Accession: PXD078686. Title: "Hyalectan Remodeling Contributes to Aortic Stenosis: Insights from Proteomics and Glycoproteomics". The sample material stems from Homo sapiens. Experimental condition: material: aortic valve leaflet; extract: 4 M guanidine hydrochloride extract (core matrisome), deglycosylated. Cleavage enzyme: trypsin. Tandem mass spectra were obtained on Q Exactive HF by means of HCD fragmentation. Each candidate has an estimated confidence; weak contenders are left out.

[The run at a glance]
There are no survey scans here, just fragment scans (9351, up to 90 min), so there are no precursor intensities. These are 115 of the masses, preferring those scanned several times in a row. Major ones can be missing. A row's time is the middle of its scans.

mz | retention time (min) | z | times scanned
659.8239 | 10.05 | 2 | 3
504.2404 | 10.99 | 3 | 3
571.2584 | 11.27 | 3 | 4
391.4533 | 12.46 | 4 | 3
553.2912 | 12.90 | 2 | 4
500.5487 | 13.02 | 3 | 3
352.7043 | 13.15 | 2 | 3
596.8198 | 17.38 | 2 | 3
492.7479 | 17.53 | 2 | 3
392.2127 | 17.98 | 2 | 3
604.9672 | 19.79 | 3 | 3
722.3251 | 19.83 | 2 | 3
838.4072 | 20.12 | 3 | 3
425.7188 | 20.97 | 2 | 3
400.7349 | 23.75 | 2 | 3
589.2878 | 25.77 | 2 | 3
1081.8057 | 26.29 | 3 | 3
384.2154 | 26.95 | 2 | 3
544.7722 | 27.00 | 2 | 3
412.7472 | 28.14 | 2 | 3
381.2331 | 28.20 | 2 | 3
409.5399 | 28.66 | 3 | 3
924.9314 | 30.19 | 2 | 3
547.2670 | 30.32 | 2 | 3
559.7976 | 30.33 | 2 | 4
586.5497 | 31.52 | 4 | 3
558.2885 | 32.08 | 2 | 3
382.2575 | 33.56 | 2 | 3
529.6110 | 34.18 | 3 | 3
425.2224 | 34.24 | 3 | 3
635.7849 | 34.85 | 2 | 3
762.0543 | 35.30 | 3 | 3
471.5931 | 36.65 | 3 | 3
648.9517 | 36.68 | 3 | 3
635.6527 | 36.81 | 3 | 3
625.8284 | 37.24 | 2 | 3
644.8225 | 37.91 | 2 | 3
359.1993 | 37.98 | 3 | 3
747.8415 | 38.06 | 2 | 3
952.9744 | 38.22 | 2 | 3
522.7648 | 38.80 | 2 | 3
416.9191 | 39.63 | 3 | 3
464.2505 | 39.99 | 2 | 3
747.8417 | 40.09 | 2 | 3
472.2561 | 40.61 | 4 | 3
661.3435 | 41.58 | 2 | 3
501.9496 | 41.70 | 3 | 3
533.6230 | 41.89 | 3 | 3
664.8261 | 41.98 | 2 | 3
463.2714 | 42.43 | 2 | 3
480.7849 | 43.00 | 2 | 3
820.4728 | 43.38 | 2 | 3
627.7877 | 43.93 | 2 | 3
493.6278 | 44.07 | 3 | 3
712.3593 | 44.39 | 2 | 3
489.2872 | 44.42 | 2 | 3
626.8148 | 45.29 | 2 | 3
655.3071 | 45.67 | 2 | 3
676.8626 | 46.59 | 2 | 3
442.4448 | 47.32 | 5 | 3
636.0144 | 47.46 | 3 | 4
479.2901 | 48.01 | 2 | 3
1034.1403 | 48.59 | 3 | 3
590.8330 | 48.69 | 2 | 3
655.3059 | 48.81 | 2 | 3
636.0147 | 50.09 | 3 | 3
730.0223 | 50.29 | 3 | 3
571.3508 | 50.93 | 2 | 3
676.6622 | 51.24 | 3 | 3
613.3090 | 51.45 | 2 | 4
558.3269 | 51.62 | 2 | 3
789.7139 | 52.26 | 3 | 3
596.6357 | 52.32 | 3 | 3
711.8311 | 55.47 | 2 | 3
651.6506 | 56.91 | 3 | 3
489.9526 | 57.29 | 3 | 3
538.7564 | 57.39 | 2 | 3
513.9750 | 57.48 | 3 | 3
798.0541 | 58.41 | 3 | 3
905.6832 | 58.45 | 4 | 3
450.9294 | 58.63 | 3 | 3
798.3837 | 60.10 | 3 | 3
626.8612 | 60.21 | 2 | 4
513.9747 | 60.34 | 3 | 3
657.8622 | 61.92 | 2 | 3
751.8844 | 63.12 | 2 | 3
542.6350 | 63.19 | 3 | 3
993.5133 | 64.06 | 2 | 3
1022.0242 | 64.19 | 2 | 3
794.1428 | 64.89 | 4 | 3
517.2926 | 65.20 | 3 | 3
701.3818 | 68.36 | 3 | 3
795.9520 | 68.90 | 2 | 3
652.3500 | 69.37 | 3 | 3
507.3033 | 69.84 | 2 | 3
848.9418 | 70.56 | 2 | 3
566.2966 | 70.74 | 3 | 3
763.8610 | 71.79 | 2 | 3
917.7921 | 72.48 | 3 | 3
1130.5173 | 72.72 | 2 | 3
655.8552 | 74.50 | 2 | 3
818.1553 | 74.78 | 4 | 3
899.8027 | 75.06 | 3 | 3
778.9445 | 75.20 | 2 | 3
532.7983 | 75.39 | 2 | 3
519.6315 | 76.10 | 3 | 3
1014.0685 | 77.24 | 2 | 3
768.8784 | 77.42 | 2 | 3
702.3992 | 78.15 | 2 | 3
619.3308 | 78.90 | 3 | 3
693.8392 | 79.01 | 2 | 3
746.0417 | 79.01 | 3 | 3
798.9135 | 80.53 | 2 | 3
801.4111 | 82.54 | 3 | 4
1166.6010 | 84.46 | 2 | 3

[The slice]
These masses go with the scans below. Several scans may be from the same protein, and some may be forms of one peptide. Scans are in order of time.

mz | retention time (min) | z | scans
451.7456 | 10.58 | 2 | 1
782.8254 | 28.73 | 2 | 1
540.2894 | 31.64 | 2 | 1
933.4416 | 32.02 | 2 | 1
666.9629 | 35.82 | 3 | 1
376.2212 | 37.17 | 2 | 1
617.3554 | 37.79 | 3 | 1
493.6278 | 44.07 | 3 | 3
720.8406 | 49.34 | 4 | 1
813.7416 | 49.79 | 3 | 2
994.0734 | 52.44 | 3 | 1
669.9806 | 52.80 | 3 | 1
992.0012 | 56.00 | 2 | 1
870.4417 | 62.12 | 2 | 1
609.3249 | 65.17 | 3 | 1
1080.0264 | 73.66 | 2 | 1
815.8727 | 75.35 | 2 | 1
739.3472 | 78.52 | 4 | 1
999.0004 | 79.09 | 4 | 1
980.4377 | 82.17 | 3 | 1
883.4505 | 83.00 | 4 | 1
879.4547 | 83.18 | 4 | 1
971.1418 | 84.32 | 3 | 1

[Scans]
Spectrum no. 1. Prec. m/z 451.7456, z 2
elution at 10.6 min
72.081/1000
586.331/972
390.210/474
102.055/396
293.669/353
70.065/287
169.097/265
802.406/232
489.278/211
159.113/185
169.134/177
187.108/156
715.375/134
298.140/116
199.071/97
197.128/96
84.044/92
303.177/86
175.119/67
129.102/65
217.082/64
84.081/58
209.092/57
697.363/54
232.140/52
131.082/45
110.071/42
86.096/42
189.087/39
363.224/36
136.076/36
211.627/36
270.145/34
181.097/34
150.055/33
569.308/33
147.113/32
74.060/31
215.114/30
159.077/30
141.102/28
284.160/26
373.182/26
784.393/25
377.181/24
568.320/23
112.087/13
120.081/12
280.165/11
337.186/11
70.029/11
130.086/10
Possible identities: {"VSEPVSAGR via the M+1 peak": 0.90}
Annotated peaks:
175.119: y1
232.140: y2
303.177: y3
390.210: y4
489.278: y5
586.331: y6
293.669: y6^2
715.375: y7
802.406: y8
187.108: b2
215.114: y2-NH3
373.182: y4-NH3
568.320: y6-H2O
569.308: y6-NH3
697.363: y7-H2O
784.393: y8-H2O
169.097: b2-H2O
298.140: b3-H2O
159.113: a2
131.082: internal-SA-CO
159.077: internal-SA
169.134: internal-PV-CO
189.087: internal-SE-CO
197.128: internal-PV
199.071: internal-SE-H2O
217.082: internal-SE
284.160: internal-PVS
70.065: imm(P)
72.081: imm(V)
84.044: imm(E-H2O)
102.055: imm(E)
112.087: imm(R-NH3)

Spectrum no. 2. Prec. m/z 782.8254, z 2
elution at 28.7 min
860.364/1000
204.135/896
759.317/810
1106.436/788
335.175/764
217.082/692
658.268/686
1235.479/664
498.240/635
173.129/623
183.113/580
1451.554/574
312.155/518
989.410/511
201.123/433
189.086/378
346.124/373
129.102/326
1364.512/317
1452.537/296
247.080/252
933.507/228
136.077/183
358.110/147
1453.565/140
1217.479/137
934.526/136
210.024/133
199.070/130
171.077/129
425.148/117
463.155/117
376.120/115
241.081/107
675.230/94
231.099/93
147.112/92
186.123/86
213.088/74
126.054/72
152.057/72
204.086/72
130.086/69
Possible identities: no confident match

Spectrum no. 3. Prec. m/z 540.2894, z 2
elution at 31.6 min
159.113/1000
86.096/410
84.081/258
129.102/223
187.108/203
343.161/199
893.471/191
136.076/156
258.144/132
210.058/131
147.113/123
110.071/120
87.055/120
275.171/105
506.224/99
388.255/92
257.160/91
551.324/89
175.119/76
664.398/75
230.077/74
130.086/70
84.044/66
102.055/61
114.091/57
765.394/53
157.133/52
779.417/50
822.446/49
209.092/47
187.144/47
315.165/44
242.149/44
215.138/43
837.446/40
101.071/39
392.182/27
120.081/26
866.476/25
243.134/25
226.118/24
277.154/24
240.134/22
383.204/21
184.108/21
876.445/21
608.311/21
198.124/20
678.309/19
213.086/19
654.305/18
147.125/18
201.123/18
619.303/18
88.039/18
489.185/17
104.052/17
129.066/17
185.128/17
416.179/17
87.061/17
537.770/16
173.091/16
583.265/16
Possible identities: {"SVNDLYIQK": 0.99}
Annotated peaks:
147.113: y1
275.171: y2
388.255: y3
551.324: y4
664.398: y5
779.417: y6
893.471: y7
187.108: b2
416.179: b4
129.102: y1-H2O
130.086: y1-NH3
257.160: y2-H2O
258.144: y2-NH3
876.445: y7-NH3
159.113: a2
230.077: internal-ND
242.149: internal-IQ
277.154: internal-LY
343.161: internal-NDL
392.182: internal-DLY
506.224: internal-NDLY
84.044: imm(Q-NH3)
84.081: imm(K-NH3)
86.096: imm(L/I)
87.055: imm(N)
88.039: imm(D)
101.071: imm(Q)
136.076: imm(Y)

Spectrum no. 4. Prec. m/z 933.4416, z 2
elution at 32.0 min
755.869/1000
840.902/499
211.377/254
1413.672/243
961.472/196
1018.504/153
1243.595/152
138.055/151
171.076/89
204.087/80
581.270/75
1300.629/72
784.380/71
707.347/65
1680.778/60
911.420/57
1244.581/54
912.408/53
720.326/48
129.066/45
Possible identities: {"GQP(+15.99)GPP(+15.99)GPQGPP(+15.99)GIGYEGR": 0.70, "other": 0.30}
Annotated peaks:
581.270: y5
961.472: y9
1018.504: y10
1243.595: y12
1300.629: y13
1413.672: y14
707.347: y14^2
755.869: y15^2
784.380: y16^2
1680.778: y17
840.902: y17^2
720.326: b8
171.076: internal-P(+15.99)G

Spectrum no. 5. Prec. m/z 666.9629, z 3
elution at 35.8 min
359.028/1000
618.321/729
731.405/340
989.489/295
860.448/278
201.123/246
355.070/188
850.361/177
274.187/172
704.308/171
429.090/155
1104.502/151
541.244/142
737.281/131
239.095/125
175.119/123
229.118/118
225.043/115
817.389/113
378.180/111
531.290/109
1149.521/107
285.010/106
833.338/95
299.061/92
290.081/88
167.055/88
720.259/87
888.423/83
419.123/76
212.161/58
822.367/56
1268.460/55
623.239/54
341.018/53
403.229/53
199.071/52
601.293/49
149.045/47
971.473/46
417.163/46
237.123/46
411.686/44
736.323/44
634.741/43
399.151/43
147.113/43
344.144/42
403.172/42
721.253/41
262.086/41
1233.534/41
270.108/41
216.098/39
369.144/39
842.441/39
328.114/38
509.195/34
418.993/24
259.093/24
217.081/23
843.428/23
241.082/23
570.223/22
Possible identities: {"NPC(+57.02)HNGGLC(+57.02)EEISQEVR": 0.99}
Annotated peaks:
175.119: y1
274.187: y2
403.229: y3
531.290: y4
618.321: y5
731.405: y6
860.448: y7
989.489: y8
1149.521: y9
509.195: b4
623.239: b5
737.281: b7
369.144: b7^2
850.361: b8
570.223: b10^2
634.741: b11^2
601.293: y5-NH3
842.441: y7-H2O
843.428: y7-NH3
971.473: y8-H2O
720.259: b7-NH3
833.338: b8-NH3
344.144: a3
822.367: a8
201.123: internal-IS
216.098: internal-SQ
229.118: internal-EV
241.082: internal-EE-H2O
259.093: internal-EE
262.086: internal-C(+57.02)E-CO
290.081: internal-C(+57.02)E
419.123: internal-C(+57.02)EE

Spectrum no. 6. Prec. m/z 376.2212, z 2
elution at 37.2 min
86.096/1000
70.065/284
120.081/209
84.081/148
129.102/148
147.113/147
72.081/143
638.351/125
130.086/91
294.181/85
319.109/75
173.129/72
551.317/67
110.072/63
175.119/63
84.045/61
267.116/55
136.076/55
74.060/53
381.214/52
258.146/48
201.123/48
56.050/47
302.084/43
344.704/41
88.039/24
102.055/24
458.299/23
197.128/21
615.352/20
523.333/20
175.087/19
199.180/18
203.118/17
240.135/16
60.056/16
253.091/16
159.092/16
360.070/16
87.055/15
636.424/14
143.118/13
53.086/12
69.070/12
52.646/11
Possible identities: {"LSGLSFK": 0.99}
Annotated peaks:
147.113: y1
294.181: y2
381.214: y3
551.317: y5
638.351: y6
201.123: b2
258.146: b3
129.102: y1-H2O
130.086: y1-NH3
240.135: b3-H2O
173.129: a2
84.081: imm(K-NH3)
86.096: imm(L/I)
120.081: imm(F)

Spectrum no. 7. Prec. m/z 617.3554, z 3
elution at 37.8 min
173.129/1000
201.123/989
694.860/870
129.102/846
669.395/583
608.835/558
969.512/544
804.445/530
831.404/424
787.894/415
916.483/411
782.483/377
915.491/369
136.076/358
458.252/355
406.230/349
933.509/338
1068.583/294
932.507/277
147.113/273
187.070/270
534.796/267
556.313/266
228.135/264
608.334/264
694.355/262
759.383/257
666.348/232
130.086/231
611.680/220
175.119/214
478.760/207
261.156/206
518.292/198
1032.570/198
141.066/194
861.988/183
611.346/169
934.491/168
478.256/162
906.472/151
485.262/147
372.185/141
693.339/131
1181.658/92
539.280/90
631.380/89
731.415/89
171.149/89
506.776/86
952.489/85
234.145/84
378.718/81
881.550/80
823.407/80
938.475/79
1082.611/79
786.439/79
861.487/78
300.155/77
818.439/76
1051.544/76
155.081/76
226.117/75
Possible identities: {"KGLEQLLVGGSHLKENK": 0.99}
Annotated peaks:
147.113: y1
261.156: y2
518.292: y4
631.380: y5
969.512: y9
485.262: y9^2
1068.583: y10
534.796: y10^2
1181.658: y11
861.487: y16^2
556.313: b5
669.395: b6
782.483: b7
881.550: b8
1082.611: b11
129.102: y1-H2O
130.086: y1-NH3
372.185: y3-H2O
952.489: y9-NH3
1051.544: y10-NH3
539.280: b5-NH3
786.439: b15-H2O^2
611.346: p-H2O^3
611.680: p-NH3^3
300.155: internal-GLE

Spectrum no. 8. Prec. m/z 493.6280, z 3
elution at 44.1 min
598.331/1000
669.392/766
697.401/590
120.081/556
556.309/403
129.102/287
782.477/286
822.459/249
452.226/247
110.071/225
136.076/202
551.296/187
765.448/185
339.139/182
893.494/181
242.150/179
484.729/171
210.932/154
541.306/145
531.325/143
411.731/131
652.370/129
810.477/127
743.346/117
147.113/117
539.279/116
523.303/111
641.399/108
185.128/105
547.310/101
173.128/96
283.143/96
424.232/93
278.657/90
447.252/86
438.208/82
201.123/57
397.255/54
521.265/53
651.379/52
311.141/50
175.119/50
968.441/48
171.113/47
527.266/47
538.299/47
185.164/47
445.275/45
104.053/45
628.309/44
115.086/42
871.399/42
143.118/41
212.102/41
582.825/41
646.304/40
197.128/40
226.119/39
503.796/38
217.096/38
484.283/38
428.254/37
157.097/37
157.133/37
Relative to scan 7, this peptide measures about 371.18 Da lighter. Recurring here: that scan's b5, b6, b7 and y1. Moved by the same mass: scan 7's y9 to 598.331 (y6 here), y10 to 697.401 (y7 here), y11 to 810.477 (y8 here).
Possible identities: {"KGLEQLLVGGSHLK": 0.99}
Annotated peaks:
147.113: y1
397.255: y3
484.283: y4
541.306: y5
598.331: y6
697.401: y7
810.477: y8
428.254: b4
556.309: b5
278.657: b5^2
669.392: b6
782.477: b7
129.102: y1-H2O
523.303: y5-H2O
538.299: b5-H2O
539.279: b5-NH3
651.379: b6-H2O
652.370: b6-NH3
765.448: b7-NH3
641.399: a6
143.118: internal-GL-CO
157.097: internal-VG
171.113: internal-GL
339.139: internal-GGSH
110.071: imm(H)
Likely also present: AGLAASLAGPHSIVGR (3+, m/z 492.95): y1 175.119, b3 242.150, y5 531.325, y8 822.459, y9 893.494

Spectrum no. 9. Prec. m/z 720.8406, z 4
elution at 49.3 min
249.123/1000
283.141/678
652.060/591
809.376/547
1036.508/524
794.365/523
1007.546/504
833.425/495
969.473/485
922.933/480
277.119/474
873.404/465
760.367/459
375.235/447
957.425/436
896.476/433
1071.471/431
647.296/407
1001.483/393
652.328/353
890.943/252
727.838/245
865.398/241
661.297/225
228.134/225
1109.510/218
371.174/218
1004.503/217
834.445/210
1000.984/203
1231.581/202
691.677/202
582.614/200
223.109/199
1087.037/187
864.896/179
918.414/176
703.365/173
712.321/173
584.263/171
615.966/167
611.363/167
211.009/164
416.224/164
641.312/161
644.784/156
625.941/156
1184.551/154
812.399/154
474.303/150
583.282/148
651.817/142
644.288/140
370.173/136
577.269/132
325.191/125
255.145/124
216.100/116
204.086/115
Possible identities: {"FEPGQSYAGVVQYSHSQM(+15.99)QEHVSLR": 0.90}
Annotated peaks:
375.235: y3
474.303: y4
611.363: y5
727.838: y12^2
809.376: y13^2
873.404: y14^2
922.933: y15^2
1000.984: y17^2
1036.508: y18^2
651.817: y23^4
277.119: b2
864.896: y14-NH3^2
890.943: y15-CH4SO^2
1004.503: y18-CH4SO^2
1109.510: y19-NH3^2
249.123: a2
228.134: internal-AGV
283.141: internal-PGQ
370.173: internal-PGQS
865.398: y14-NH3^2+i
1001.483: y17^2+i

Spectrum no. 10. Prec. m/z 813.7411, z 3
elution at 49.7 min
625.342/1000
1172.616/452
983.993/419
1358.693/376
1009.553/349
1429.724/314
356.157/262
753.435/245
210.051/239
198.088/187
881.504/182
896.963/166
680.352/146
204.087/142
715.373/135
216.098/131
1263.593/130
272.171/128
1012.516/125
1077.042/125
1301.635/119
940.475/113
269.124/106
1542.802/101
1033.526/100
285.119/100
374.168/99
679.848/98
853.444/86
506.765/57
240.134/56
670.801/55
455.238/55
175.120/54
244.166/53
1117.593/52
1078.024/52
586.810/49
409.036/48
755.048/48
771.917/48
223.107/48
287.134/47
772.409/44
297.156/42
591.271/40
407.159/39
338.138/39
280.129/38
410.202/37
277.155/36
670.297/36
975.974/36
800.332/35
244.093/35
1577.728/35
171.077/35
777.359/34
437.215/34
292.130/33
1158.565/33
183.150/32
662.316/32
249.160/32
Possible identities: {"ASQSVSSSYLAWYQQKPGQAPR": 0.99}
Annotated peaks:
175.120: y1
272.171: y2
625.342: y6
753.435: y7
881.504: y8
1009.553: y9
1172.616: y10
586.810: y10^2
1358.693: y11
679.848: y11^2
1429.724: y12
715.373: y12^2
1542.802: y13
771.917: y13^2
853.444: y14^2
896.963: y15^2
940.475: y16^2
983.993: y17^2
1033.526: y18^2
1077.042: y19^2
287.134: b3
374.168: b4
269.124: b3-H2O
356.157: b4-H2O
975.974: b18-H2O^2
198.088: internal-SQ-H2O
216.098: internal-SQ
249.160: internal-YL-CO
277.155: internal-YL
292.130: internal-YQ
297.156: internal-QAP
680.352: y11^2+i

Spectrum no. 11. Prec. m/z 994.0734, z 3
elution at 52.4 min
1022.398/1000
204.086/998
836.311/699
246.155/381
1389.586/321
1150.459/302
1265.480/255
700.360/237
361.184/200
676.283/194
Possible identities: {"GRLNMQTGATEDDYYDGAWC(+57.02)AEDDAR": 0.90}
Annotated peaks:
246.155: y2
361.184: y3
676.283: y6
836.311: y7
1022.398: y8
1150.459: y10
1265.480: y11
700.360: b6
1389.586: b13

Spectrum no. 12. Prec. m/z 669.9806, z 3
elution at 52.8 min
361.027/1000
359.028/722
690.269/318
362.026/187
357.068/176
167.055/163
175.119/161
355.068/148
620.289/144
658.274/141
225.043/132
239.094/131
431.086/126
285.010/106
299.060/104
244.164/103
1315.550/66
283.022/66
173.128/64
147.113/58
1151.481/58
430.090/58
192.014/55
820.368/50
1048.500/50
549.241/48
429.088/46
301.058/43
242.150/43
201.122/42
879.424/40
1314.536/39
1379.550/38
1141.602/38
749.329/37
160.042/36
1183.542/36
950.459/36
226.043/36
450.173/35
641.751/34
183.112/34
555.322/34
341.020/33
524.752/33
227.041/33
Possible identities: {"GALLTTHYMAEAEAVC(+57.02)DR": 0.90}
Annotated peaks:
175.119: y1
450.173: y3
549.241: y4
620.289: y5
749.329: y6
820.368: y7
1151.481: y10
1314.536: y11
242.150: b3

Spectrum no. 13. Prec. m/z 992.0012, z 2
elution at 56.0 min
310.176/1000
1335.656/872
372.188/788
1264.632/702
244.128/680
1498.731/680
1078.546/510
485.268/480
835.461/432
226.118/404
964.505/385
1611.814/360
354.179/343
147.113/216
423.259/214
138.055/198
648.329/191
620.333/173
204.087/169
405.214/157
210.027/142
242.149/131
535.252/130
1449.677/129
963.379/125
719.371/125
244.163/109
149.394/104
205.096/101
Possible identities: {"DKQLYAWNEGNQIIYK": 0.99}
Annotated peaks:
147.113: y1
310.176: y2
423.259: y3
835.461: y7
964.505: y8
1078.546: y9
1264.632: y10
1335.656: y11
1498.731: y12
1611.814: y13
244.128: b2
372.188: b3
485.268: b4
648.329: b5
719.371: b6
226.118: b2-H2O
354.179: b3-H2O
242.149: internal-QL
405.214: internal-QLY

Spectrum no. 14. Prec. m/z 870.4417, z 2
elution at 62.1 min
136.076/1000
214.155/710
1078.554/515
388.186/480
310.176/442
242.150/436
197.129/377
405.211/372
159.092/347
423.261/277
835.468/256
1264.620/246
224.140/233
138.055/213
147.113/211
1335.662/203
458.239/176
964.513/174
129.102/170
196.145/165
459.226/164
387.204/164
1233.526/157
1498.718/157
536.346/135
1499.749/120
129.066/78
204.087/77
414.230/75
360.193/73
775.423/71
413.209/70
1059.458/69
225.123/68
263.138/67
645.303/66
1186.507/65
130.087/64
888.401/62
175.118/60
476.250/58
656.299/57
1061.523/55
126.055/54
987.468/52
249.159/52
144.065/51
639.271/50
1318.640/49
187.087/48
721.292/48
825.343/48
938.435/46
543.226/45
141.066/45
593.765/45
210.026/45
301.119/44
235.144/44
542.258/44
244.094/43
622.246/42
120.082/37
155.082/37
Compared with scan 13, the neutral mass is about 243.12 Da lighter. Recurring here: that scan's y2, y3, y7, y8, y9, y10, y11 and y12. Shifted by that mass: that scan's b4 to 242.150 (b2 here), b5 to 405.211 (b3 here), b6 to 476.250 (b4 here).
Possible identities: {"QLYAWNEGNQIIYK": 0.99}
Annotated peaks:
147.113: y1
310.176: y2
423.261: y3
536.346: y4
835.468: y7
964.513: y8
1078.554: y9
1264.620: y10
1335.662: y11
1498.718: y12
242.150: b2
405.211: b3
476.250: b4
129.102: y1-H2O
130.087: y1-NH3
1061.523: y9-NH3
1318.640: y11-NH3
224.140: b2-H2O
225.123: b2-NH3
387.204: b3-H2O
388.186: b3-NH3
458.239: b4-H2O
459.226: b4-NH3
645.303: b5-NH3
1059.458: b9-NH3
214.155: a2
244.094: internal-NE
136.076: imm(Y)
159.092: imm(W)

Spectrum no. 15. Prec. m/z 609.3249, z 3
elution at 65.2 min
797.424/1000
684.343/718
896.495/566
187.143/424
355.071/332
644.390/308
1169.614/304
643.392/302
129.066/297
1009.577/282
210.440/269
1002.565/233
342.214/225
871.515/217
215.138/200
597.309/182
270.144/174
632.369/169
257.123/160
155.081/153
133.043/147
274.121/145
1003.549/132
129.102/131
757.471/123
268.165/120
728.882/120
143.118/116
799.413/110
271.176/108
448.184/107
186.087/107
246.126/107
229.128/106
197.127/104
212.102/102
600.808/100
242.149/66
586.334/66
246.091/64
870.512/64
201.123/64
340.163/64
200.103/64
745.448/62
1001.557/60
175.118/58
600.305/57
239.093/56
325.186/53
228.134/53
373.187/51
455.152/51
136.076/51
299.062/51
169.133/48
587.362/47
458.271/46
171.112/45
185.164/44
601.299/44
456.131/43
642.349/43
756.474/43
Possible identities: {"AGAGLSSLC(+57.02)LVLSTRPHS": 0.99}
Annotated peaks:
340.163: y3
597.309: y5
684.343: y6
797.424: y7
896.495: y8
1009.577: y9
1169.614: y10
728.882: y13^2
129.066: b2
200.103: b3
257.123: b4
229.128: a4
186.087: internal-GAG
242.149: internal-AGL
373.187: internal-C(+57.02)LV
448.184: internal-SSLC(+57.02)
458.271: internal-LSTR
133.043: imm(C(cam))
Likely also present: TLMNLGGLAVAR (2+, m/z 608.35): y1 175.118, b2 215.138, y7 643.392, y8 756.474, y9 870.512, y10 1001.557

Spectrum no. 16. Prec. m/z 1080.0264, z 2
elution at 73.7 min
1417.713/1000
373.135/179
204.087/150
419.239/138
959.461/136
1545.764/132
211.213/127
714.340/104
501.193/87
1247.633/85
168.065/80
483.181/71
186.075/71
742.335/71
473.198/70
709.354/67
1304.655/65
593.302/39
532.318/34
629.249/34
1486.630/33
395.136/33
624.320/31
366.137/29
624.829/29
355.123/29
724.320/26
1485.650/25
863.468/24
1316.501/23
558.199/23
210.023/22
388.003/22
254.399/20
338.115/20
Possible identities: {"AGLP(+15.99)GSDGAP(+15.99)GP(+15.99)P(+15.99)GTSLMLPFR": 0.30, "AGLP(+15.99)GSDGAP(+15.99)GPP(+15.99)GTSLM(+15.99)LPFR": 0.05, "other": 0.65}
The doubt is over which residue is modified.
Annotated peaks, assuming the first:
419.239: y3
532.318: y4
863.468: y7
1247.633: y11
624.320: y11^2
1304.655: y12
1417.713: y13
709.354: y13^2
1545.764: y15
959.461: y19^2
742.335: b9
724.320: b9-H2O
714.340: a9
373.135: internal-P(+15.99)GSD
501.193: internal-P(+15.99)GSDGA

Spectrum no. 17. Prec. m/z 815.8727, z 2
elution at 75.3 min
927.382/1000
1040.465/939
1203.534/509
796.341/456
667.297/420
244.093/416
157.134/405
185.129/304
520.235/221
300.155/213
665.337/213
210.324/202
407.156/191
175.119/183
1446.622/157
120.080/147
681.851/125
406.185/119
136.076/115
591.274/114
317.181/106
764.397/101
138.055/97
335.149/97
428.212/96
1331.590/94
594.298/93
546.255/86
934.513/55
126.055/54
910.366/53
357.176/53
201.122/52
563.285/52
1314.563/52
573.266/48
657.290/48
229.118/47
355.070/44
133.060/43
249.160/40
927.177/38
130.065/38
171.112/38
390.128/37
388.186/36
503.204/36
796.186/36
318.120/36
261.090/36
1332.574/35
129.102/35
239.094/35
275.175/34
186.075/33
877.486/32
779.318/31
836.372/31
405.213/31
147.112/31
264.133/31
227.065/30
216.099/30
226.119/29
Possible identities: {"ALDQYLMEFNAC(+57.02)R": 0.99}
Annotated peaks:
175.119: y1
335.149: y2
406.185: y3
520.235: y4
667.297: y5
796.341: y6
927.382: y7
1040.465: y8
1203.534: y9
1331.590: y10
1446.622: y11
185.129: b2
300.155: b3
428.212: b4
591.274: b5
318.120: y2-NH3
503.204: y4-NH3
779.318: y6-NH3
910.366: y7-NH3
1314.563: y10-NH3
657.290: y10-H2O^2
573.266: b5-H2O
157.134: a2
563.285: a5
201.122: internal-LD-CO
216.099: internal-DQ-CO
229.118: internal-LD
244.093: internal-DQ
261.090: internal-ME
357.176: internal-LDQ
405.213: internal-QYL
407.156: internal-DQY
120.080: imm(F)
136.076: imm(Y)

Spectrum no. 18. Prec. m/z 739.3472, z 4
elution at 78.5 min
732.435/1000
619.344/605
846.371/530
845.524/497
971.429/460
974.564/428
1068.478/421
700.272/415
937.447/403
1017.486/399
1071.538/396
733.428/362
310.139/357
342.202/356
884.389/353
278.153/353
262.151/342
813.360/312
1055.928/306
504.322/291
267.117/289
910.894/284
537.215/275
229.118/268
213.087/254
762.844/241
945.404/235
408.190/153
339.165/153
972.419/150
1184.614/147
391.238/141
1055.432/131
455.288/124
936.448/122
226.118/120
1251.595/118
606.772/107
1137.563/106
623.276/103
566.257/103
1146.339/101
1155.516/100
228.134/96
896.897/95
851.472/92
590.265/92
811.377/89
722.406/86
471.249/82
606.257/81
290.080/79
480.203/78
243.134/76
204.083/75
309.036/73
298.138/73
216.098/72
Possible identities: {"GPEGPQGPP(+15.99)GHQGPP(+15.99)GPDEC(+57.02)EILDIIMK": 0.30, "other": 0.70}
Annotated peaks:
278.153: y2
391.238: y3
504.322: y4
619.344: y5
732.435: y6
845.524: y7
974.564: y8
566.257: b6
623.276: b7
1155.516: b12
606.772: b13^2
846.371: b18^2
910.894: b19^2
1055.432: b21^2
606.257: b7-NH3
342.202: internal-ILD
455.288: internal-ILDI
590.265: internal-PP(+15.99)GHQG
1055.928: b21^2+i

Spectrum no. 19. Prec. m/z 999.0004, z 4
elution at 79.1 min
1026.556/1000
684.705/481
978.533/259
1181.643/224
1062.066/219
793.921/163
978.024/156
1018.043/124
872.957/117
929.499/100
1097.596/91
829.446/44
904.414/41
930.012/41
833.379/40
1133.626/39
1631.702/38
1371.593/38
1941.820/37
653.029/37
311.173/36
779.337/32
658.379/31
Possible identities: {"GPYSNPYSTPYSGPYPAAAPPLSAPNYPTISRPLIC(+57.02)R": 0.90}
Annotated peaks:
658.379: y5
793.921: y13^2
829.446: y14^2
872.957: y15^2
929.499: y16^2
978.024: y17^2
1026.556: y18^2
684.705: y18^3
1062.066: y19^2
1097.596: y20^2
1181.643: y22^2
779.337: b7
1371.593: b13
1631.702: b15
1018.043: y18-NH3^2
311.173: internal-PAAA
978.533: y17^2+i

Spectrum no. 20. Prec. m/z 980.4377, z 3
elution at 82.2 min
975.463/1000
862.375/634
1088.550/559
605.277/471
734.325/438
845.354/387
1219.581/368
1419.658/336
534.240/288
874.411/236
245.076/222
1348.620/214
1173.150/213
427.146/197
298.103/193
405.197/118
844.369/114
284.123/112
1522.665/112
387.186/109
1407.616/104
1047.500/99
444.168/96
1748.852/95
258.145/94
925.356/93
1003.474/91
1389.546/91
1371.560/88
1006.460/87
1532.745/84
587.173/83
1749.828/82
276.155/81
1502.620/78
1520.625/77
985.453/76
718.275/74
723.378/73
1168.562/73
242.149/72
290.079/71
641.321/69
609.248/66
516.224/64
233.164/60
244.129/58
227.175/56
Possible identities: {"EADEC(+57.02)IESEDKTLAEMLLQEAEEEK": 0.99}
Annotated peaks:
276.155: y2
405.197: y3
534.240: y4
605.277: y5
734.325: y6
862.375: y7
975.463: y8
1088.550: y9
1219.581: y10
1348.620: y11
1419.658: y12
1532.745: y13
1003.474: y17^2
718.275: b6
1520.625: b13
258.145: y2-H2O
387.186: y3-H2O
516.224: y4-H2O
844.369: y7-H2O
845.354: y7-NH3
298.103: b3-H2O
427.146: b4-H2O
587.173: b5-H2O
1389.546: b12-H2O
1502.620: b13-H2O
227.175: internal-LL
242.149: internal-LQ
244.129: internal-DK
245.076: internal-DE
290.079: internal-EC(+57.02)

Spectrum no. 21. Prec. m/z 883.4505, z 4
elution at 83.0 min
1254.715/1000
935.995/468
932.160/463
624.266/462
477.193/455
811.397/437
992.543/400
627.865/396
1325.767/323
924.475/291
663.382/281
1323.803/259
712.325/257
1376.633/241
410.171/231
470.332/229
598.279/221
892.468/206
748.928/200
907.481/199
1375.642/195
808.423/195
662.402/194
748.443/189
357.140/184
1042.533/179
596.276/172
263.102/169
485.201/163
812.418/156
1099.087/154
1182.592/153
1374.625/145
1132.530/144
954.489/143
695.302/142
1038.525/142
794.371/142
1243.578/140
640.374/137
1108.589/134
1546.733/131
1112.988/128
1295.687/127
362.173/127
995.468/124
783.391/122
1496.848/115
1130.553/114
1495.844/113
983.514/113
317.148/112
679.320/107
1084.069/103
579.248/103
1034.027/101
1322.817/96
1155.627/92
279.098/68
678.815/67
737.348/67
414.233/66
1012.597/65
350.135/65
Possible identities: {"DVFDFIPGSDQLNVISC(+57.02)QGLAPSQGRP(+15.99)GLSLVK": 0.30, "other": 0.70}
Annotated peaks:
1254.715: y12
627.865: y12^2
1325.767: y13
663.382: y13^2
1495.844: y15
748.443: y15^2
892.468: y17^2
935.995: y18^2
992.543: y19^2
1099.087: y21^2
1155.627: y22^2
932.160: y27^3
362.173: b3
477.193: b4
624.266: b5
737.348: b6
983.514: y19-H2O^2
596.276: a5
263.102: internal-FD
357.140: internal-PGSD
410.171: internal-FDF
414.233: internal-NVIS
485.201: internal-PGSDQ
598.279: internal-PGSDQL
1496.848: y15+i

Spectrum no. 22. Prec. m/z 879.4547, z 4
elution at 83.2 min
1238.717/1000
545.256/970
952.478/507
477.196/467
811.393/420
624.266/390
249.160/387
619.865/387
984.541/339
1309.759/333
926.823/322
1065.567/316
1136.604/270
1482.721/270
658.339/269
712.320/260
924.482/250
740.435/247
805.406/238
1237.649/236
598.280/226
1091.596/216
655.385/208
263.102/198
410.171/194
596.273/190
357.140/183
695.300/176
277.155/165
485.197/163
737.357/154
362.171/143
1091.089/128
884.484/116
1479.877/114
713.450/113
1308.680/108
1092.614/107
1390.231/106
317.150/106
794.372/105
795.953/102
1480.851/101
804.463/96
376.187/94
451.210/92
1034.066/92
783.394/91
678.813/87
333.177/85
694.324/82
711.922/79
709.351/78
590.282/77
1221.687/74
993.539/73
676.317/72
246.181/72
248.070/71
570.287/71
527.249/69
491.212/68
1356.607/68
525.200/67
Possible identities: {"DVFDFIPGSDQLNVISC(+57.02)QGLAPSQGRPGLSLVK": 0.90}
Annotated peaks:
246.181: y2
713.450: y7
1238.717: y12
619.865: y12^2
1309.759: y13
655.385: y13^2
711.922: y14^2
1479.877: y15
740.435: y15^2
804.463: y16^2
884.484: y17^2
984.541: y19^2
1034.066: y20^2
1091.089: y21^2
926.823: y27^3
362.171: b3
477.196: b4
624.266: b5
737.357: b6
1221.687: y12-NH3
795.953: y16-NH3^2
596.273: a5
709.351: a6
357.140: internal-PGSD
376.187: internal-DFI
410.171: internal-FDF
485.197: internal-PGSDQ
598.280: internal-PGSDQL
1091.596: y21^2+i

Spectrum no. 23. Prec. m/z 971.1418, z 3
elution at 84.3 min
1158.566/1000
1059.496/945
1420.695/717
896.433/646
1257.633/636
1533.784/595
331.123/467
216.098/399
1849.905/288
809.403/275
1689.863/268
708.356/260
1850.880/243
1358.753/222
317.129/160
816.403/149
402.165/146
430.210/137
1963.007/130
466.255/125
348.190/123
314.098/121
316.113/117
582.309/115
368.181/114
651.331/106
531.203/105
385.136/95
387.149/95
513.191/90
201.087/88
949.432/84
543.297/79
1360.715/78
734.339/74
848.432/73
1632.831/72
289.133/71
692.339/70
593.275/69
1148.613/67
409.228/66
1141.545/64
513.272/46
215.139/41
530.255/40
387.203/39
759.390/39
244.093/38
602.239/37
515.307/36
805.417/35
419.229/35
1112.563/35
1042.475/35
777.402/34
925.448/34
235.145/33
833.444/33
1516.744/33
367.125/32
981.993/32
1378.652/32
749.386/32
Possible identities: {"SQDAEASFLLC(+57.02)GVLYVVYSTGGQGPHR": 0.99}
Annotated peaks:
409.228: y3
466.255: y4
651.331: y6
708.356: y7
809.403: y8
896.433: y9
1059.496: y10
530.255: y10^2
1158.566: y11
1257.633: y12
1420.695: y13
1533.784: y14
1632.831: y15
1689.863: y16
1849.905: y17
925.448: y17^2
1963.007: y18
981.993: y18^2
216.098: b2
331.123: b3
402.165: b4
531.203: b5
602.239: b6
949.432: b9
1378.652: b13
1042.475: y10-NH3
1141.545: y11-NH3
1516.744: y14-NH3
314.098: b3-NH3
385.136: b4-NH3
513.191: b5-H2O
201.087: internal-AE
244.093: internal-QD
316.113: internal-DAE
317.129: internal-C(+57.02)GV
348.190: internal-SFL
387.149: internal-DAEA
387.203: internal-LLC(+57.02)
419.229: internal-ASFL
430.210: internal-LC(+57.02)GV

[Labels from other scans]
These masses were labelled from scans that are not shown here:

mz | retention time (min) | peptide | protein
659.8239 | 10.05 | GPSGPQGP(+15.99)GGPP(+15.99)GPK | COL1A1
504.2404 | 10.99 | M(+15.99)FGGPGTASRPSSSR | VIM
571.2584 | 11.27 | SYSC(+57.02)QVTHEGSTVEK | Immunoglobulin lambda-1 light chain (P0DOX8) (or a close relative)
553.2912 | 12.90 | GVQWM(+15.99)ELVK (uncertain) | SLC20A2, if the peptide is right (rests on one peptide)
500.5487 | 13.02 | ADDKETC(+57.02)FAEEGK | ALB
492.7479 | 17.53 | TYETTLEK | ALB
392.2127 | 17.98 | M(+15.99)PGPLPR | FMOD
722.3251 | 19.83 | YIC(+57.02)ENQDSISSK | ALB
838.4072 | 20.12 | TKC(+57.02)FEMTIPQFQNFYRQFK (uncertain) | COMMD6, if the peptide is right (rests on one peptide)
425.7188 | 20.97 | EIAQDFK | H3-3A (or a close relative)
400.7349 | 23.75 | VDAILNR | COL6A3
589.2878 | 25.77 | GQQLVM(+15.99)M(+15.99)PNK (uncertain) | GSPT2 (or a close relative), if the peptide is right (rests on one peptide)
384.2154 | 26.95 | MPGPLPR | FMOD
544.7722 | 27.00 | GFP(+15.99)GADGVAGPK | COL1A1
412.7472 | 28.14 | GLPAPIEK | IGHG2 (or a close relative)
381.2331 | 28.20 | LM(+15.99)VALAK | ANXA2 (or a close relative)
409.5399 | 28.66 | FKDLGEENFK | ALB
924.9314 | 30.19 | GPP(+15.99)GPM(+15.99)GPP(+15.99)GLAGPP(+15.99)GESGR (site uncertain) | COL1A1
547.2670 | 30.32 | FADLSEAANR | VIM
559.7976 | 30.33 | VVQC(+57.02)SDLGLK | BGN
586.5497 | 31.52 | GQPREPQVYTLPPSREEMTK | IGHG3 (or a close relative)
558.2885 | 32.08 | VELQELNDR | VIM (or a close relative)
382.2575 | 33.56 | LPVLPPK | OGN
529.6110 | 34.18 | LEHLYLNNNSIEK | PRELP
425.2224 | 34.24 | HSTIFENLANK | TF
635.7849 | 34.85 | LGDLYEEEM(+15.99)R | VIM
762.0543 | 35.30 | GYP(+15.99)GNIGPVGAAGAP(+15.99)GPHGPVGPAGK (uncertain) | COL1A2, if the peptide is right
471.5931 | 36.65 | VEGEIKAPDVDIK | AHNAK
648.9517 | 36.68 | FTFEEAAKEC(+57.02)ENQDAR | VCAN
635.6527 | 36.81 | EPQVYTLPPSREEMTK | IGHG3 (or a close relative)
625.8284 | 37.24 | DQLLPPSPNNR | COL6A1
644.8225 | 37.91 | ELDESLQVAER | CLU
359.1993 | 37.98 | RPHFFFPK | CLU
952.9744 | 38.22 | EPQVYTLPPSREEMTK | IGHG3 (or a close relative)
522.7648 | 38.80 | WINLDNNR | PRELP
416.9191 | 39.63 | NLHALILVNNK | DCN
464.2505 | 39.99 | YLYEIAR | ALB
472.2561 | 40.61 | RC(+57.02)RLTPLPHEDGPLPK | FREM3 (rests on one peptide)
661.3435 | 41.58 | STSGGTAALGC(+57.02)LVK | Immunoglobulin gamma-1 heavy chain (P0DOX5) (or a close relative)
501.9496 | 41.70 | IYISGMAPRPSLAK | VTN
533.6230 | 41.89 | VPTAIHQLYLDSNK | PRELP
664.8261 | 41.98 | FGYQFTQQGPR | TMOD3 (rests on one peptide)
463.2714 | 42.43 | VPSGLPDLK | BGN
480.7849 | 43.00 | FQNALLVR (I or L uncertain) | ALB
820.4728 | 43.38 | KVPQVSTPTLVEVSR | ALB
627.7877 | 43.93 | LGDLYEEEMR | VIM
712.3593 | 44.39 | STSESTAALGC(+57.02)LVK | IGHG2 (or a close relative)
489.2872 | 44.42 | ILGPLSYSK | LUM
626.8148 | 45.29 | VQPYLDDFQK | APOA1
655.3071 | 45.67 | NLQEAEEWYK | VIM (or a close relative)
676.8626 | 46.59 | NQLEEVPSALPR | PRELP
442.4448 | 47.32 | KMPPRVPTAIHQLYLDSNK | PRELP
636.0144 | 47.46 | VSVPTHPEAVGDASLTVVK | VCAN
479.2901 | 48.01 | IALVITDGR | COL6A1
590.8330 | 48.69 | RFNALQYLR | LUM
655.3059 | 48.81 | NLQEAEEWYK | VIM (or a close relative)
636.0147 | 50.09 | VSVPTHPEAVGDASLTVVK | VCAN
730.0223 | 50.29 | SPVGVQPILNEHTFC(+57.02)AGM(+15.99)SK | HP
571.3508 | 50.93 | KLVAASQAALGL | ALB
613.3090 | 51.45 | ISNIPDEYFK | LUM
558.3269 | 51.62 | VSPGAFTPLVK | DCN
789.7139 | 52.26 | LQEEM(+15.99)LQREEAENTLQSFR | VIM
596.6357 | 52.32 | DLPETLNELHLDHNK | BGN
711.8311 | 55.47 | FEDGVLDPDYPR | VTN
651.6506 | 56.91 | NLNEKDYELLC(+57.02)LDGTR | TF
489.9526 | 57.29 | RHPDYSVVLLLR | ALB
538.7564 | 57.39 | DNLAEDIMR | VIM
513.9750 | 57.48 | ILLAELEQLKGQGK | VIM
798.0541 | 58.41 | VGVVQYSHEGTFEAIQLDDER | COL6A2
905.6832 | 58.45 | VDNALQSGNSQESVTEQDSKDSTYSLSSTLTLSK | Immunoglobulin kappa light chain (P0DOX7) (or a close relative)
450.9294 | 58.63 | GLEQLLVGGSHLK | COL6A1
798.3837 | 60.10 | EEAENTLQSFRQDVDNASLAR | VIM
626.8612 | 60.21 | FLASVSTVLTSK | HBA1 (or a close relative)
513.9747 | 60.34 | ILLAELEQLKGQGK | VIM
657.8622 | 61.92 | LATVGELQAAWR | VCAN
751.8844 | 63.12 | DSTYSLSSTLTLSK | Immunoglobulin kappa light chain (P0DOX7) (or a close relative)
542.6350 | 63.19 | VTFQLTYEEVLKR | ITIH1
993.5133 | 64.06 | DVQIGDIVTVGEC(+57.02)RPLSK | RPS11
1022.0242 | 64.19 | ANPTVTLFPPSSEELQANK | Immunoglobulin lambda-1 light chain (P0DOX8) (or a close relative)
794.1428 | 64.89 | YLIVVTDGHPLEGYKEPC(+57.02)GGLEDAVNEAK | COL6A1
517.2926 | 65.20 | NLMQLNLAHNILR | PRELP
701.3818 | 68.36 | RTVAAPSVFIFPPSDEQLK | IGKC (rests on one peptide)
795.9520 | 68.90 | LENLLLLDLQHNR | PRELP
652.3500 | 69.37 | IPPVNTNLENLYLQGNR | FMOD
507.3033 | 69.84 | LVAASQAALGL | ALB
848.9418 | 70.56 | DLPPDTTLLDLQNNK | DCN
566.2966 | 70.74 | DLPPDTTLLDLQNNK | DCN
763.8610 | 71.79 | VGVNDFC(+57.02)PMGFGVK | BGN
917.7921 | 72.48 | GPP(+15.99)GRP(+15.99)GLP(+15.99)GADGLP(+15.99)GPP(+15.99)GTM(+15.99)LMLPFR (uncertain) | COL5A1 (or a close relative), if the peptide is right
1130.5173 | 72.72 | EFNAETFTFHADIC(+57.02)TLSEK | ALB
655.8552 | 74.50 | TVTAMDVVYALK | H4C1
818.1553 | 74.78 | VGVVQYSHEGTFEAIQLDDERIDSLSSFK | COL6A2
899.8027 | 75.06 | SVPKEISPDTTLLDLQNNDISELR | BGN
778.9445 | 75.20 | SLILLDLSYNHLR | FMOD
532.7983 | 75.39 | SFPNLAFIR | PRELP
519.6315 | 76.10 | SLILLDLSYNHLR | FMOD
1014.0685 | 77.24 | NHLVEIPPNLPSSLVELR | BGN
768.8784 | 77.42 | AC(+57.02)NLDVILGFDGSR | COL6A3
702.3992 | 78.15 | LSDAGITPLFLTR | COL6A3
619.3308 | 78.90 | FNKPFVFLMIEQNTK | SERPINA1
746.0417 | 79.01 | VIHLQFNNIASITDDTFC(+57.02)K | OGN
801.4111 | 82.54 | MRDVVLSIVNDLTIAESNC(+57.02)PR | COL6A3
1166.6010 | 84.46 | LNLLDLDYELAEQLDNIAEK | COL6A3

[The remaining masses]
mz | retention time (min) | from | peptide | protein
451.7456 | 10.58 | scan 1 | VSEPVSAGR via the M+1 peak | ABI3BP
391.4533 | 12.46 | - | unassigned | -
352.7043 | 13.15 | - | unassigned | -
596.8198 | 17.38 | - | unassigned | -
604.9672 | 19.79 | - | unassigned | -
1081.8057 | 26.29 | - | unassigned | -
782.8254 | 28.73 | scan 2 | unassigned | -
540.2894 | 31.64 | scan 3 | SVNDLYIQK | SERPIND1
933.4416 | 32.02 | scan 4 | GQP(+15.99)GPP(+15.99)GPQGPP(+15.99)GIGYEGR (uncertain) | COL18A1, if the peptide is right
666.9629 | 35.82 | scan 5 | NPC(+57.02)HNGGLC(+57.02)EEISQEVR | MFGE8
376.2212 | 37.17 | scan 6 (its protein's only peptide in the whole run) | LSGLSFK | MARCKSL1 (rests on one peptide)
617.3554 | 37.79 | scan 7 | KGLEQLLVGGSHLKENK | COL6A1
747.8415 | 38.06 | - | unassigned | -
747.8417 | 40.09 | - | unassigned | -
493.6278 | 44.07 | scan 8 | KGLEQLLVGGSHLK | COL6A1
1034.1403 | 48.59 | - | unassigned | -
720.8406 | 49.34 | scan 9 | FEPGQSYAGVVQYSHSQM(+15.99)QEHVSLR | COL6A1
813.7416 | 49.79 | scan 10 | ASQSVSSSYLAWYQQKPGQAPR | IGKV3-20
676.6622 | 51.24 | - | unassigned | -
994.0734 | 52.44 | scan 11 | GRLNMQTGATEDDYYDGAWC(+57.02)AEDDAR | AEBP1
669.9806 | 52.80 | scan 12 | GALLTTHYMAEAEAVC(+57.02)DR | ABCA8 (or a close relative)
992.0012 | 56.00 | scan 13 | DKQLYAWNEGNQIIYK | OLFML1
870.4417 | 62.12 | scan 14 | QLYAWNEGNQIIYK | OLFML1
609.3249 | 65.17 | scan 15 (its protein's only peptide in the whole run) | AGAGLSSLC(+57.02)LVLSTRPHS | DDAH2 (rests on one peptide)
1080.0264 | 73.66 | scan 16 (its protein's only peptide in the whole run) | AGLP(+15.99)GSDGAP(+15.99)GP(+15.99)P(+15.99)GTSLMLPFR (only a guess) | COL11A2, if the peptide is right (rests on one peptide)
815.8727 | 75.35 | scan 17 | ALDQYLMEFNAC(+57.02)R | C8A
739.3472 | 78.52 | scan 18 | GPEGPQGPP(+15.99)GHQGPP(+15.99)GPDEC(+57.02)EILDIIMK (only a guess) | COL6A1, if the peptide is right
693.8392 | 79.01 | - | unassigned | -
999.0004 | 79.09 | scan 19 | GPYSNPYSTPYSGPYPAAAPPLSAPNYPTISRPLIC(+57.02)R | FBLN5
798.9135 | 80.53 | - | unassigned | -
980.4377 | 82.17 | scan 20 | EADEC(+57.02)IESEDKTLAEMLLQEAEEEK | OLFML1
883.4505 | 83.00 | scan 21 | DVFDFIPGSDQLNVISC(+57.02)QGLAPSQGRP(+15.99)GLSLVK (only a guess) | COL6A1, if the peptide is right
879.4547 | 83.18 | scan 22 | DVFDFIPGSDQLNVISC(+57.02)QGLAPSQGRPGLSLVK | COL6A1
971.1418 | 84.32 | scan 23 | SQDAEASFLLC(+57.02)GVLYVVYSTGGQGPHR | OLFML1

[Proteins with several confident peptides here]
- Scans 7, 8, 9 and 22: 4 peptides of Collagen alpha-1(VI) chain (COL6A1, P12109). These scans cover residues 135-151, 653-677 and 758-790 of its 1028 residues. Scans 18 and 21 may belong here too.
- Scans 13, 14, 20 and 23: 4 peptides of Olfactomedin-like protein 1 (OLFML1, Q6UWY5). These scans cover residues 107-131, 314-340 and 377-392 of its 402 residues.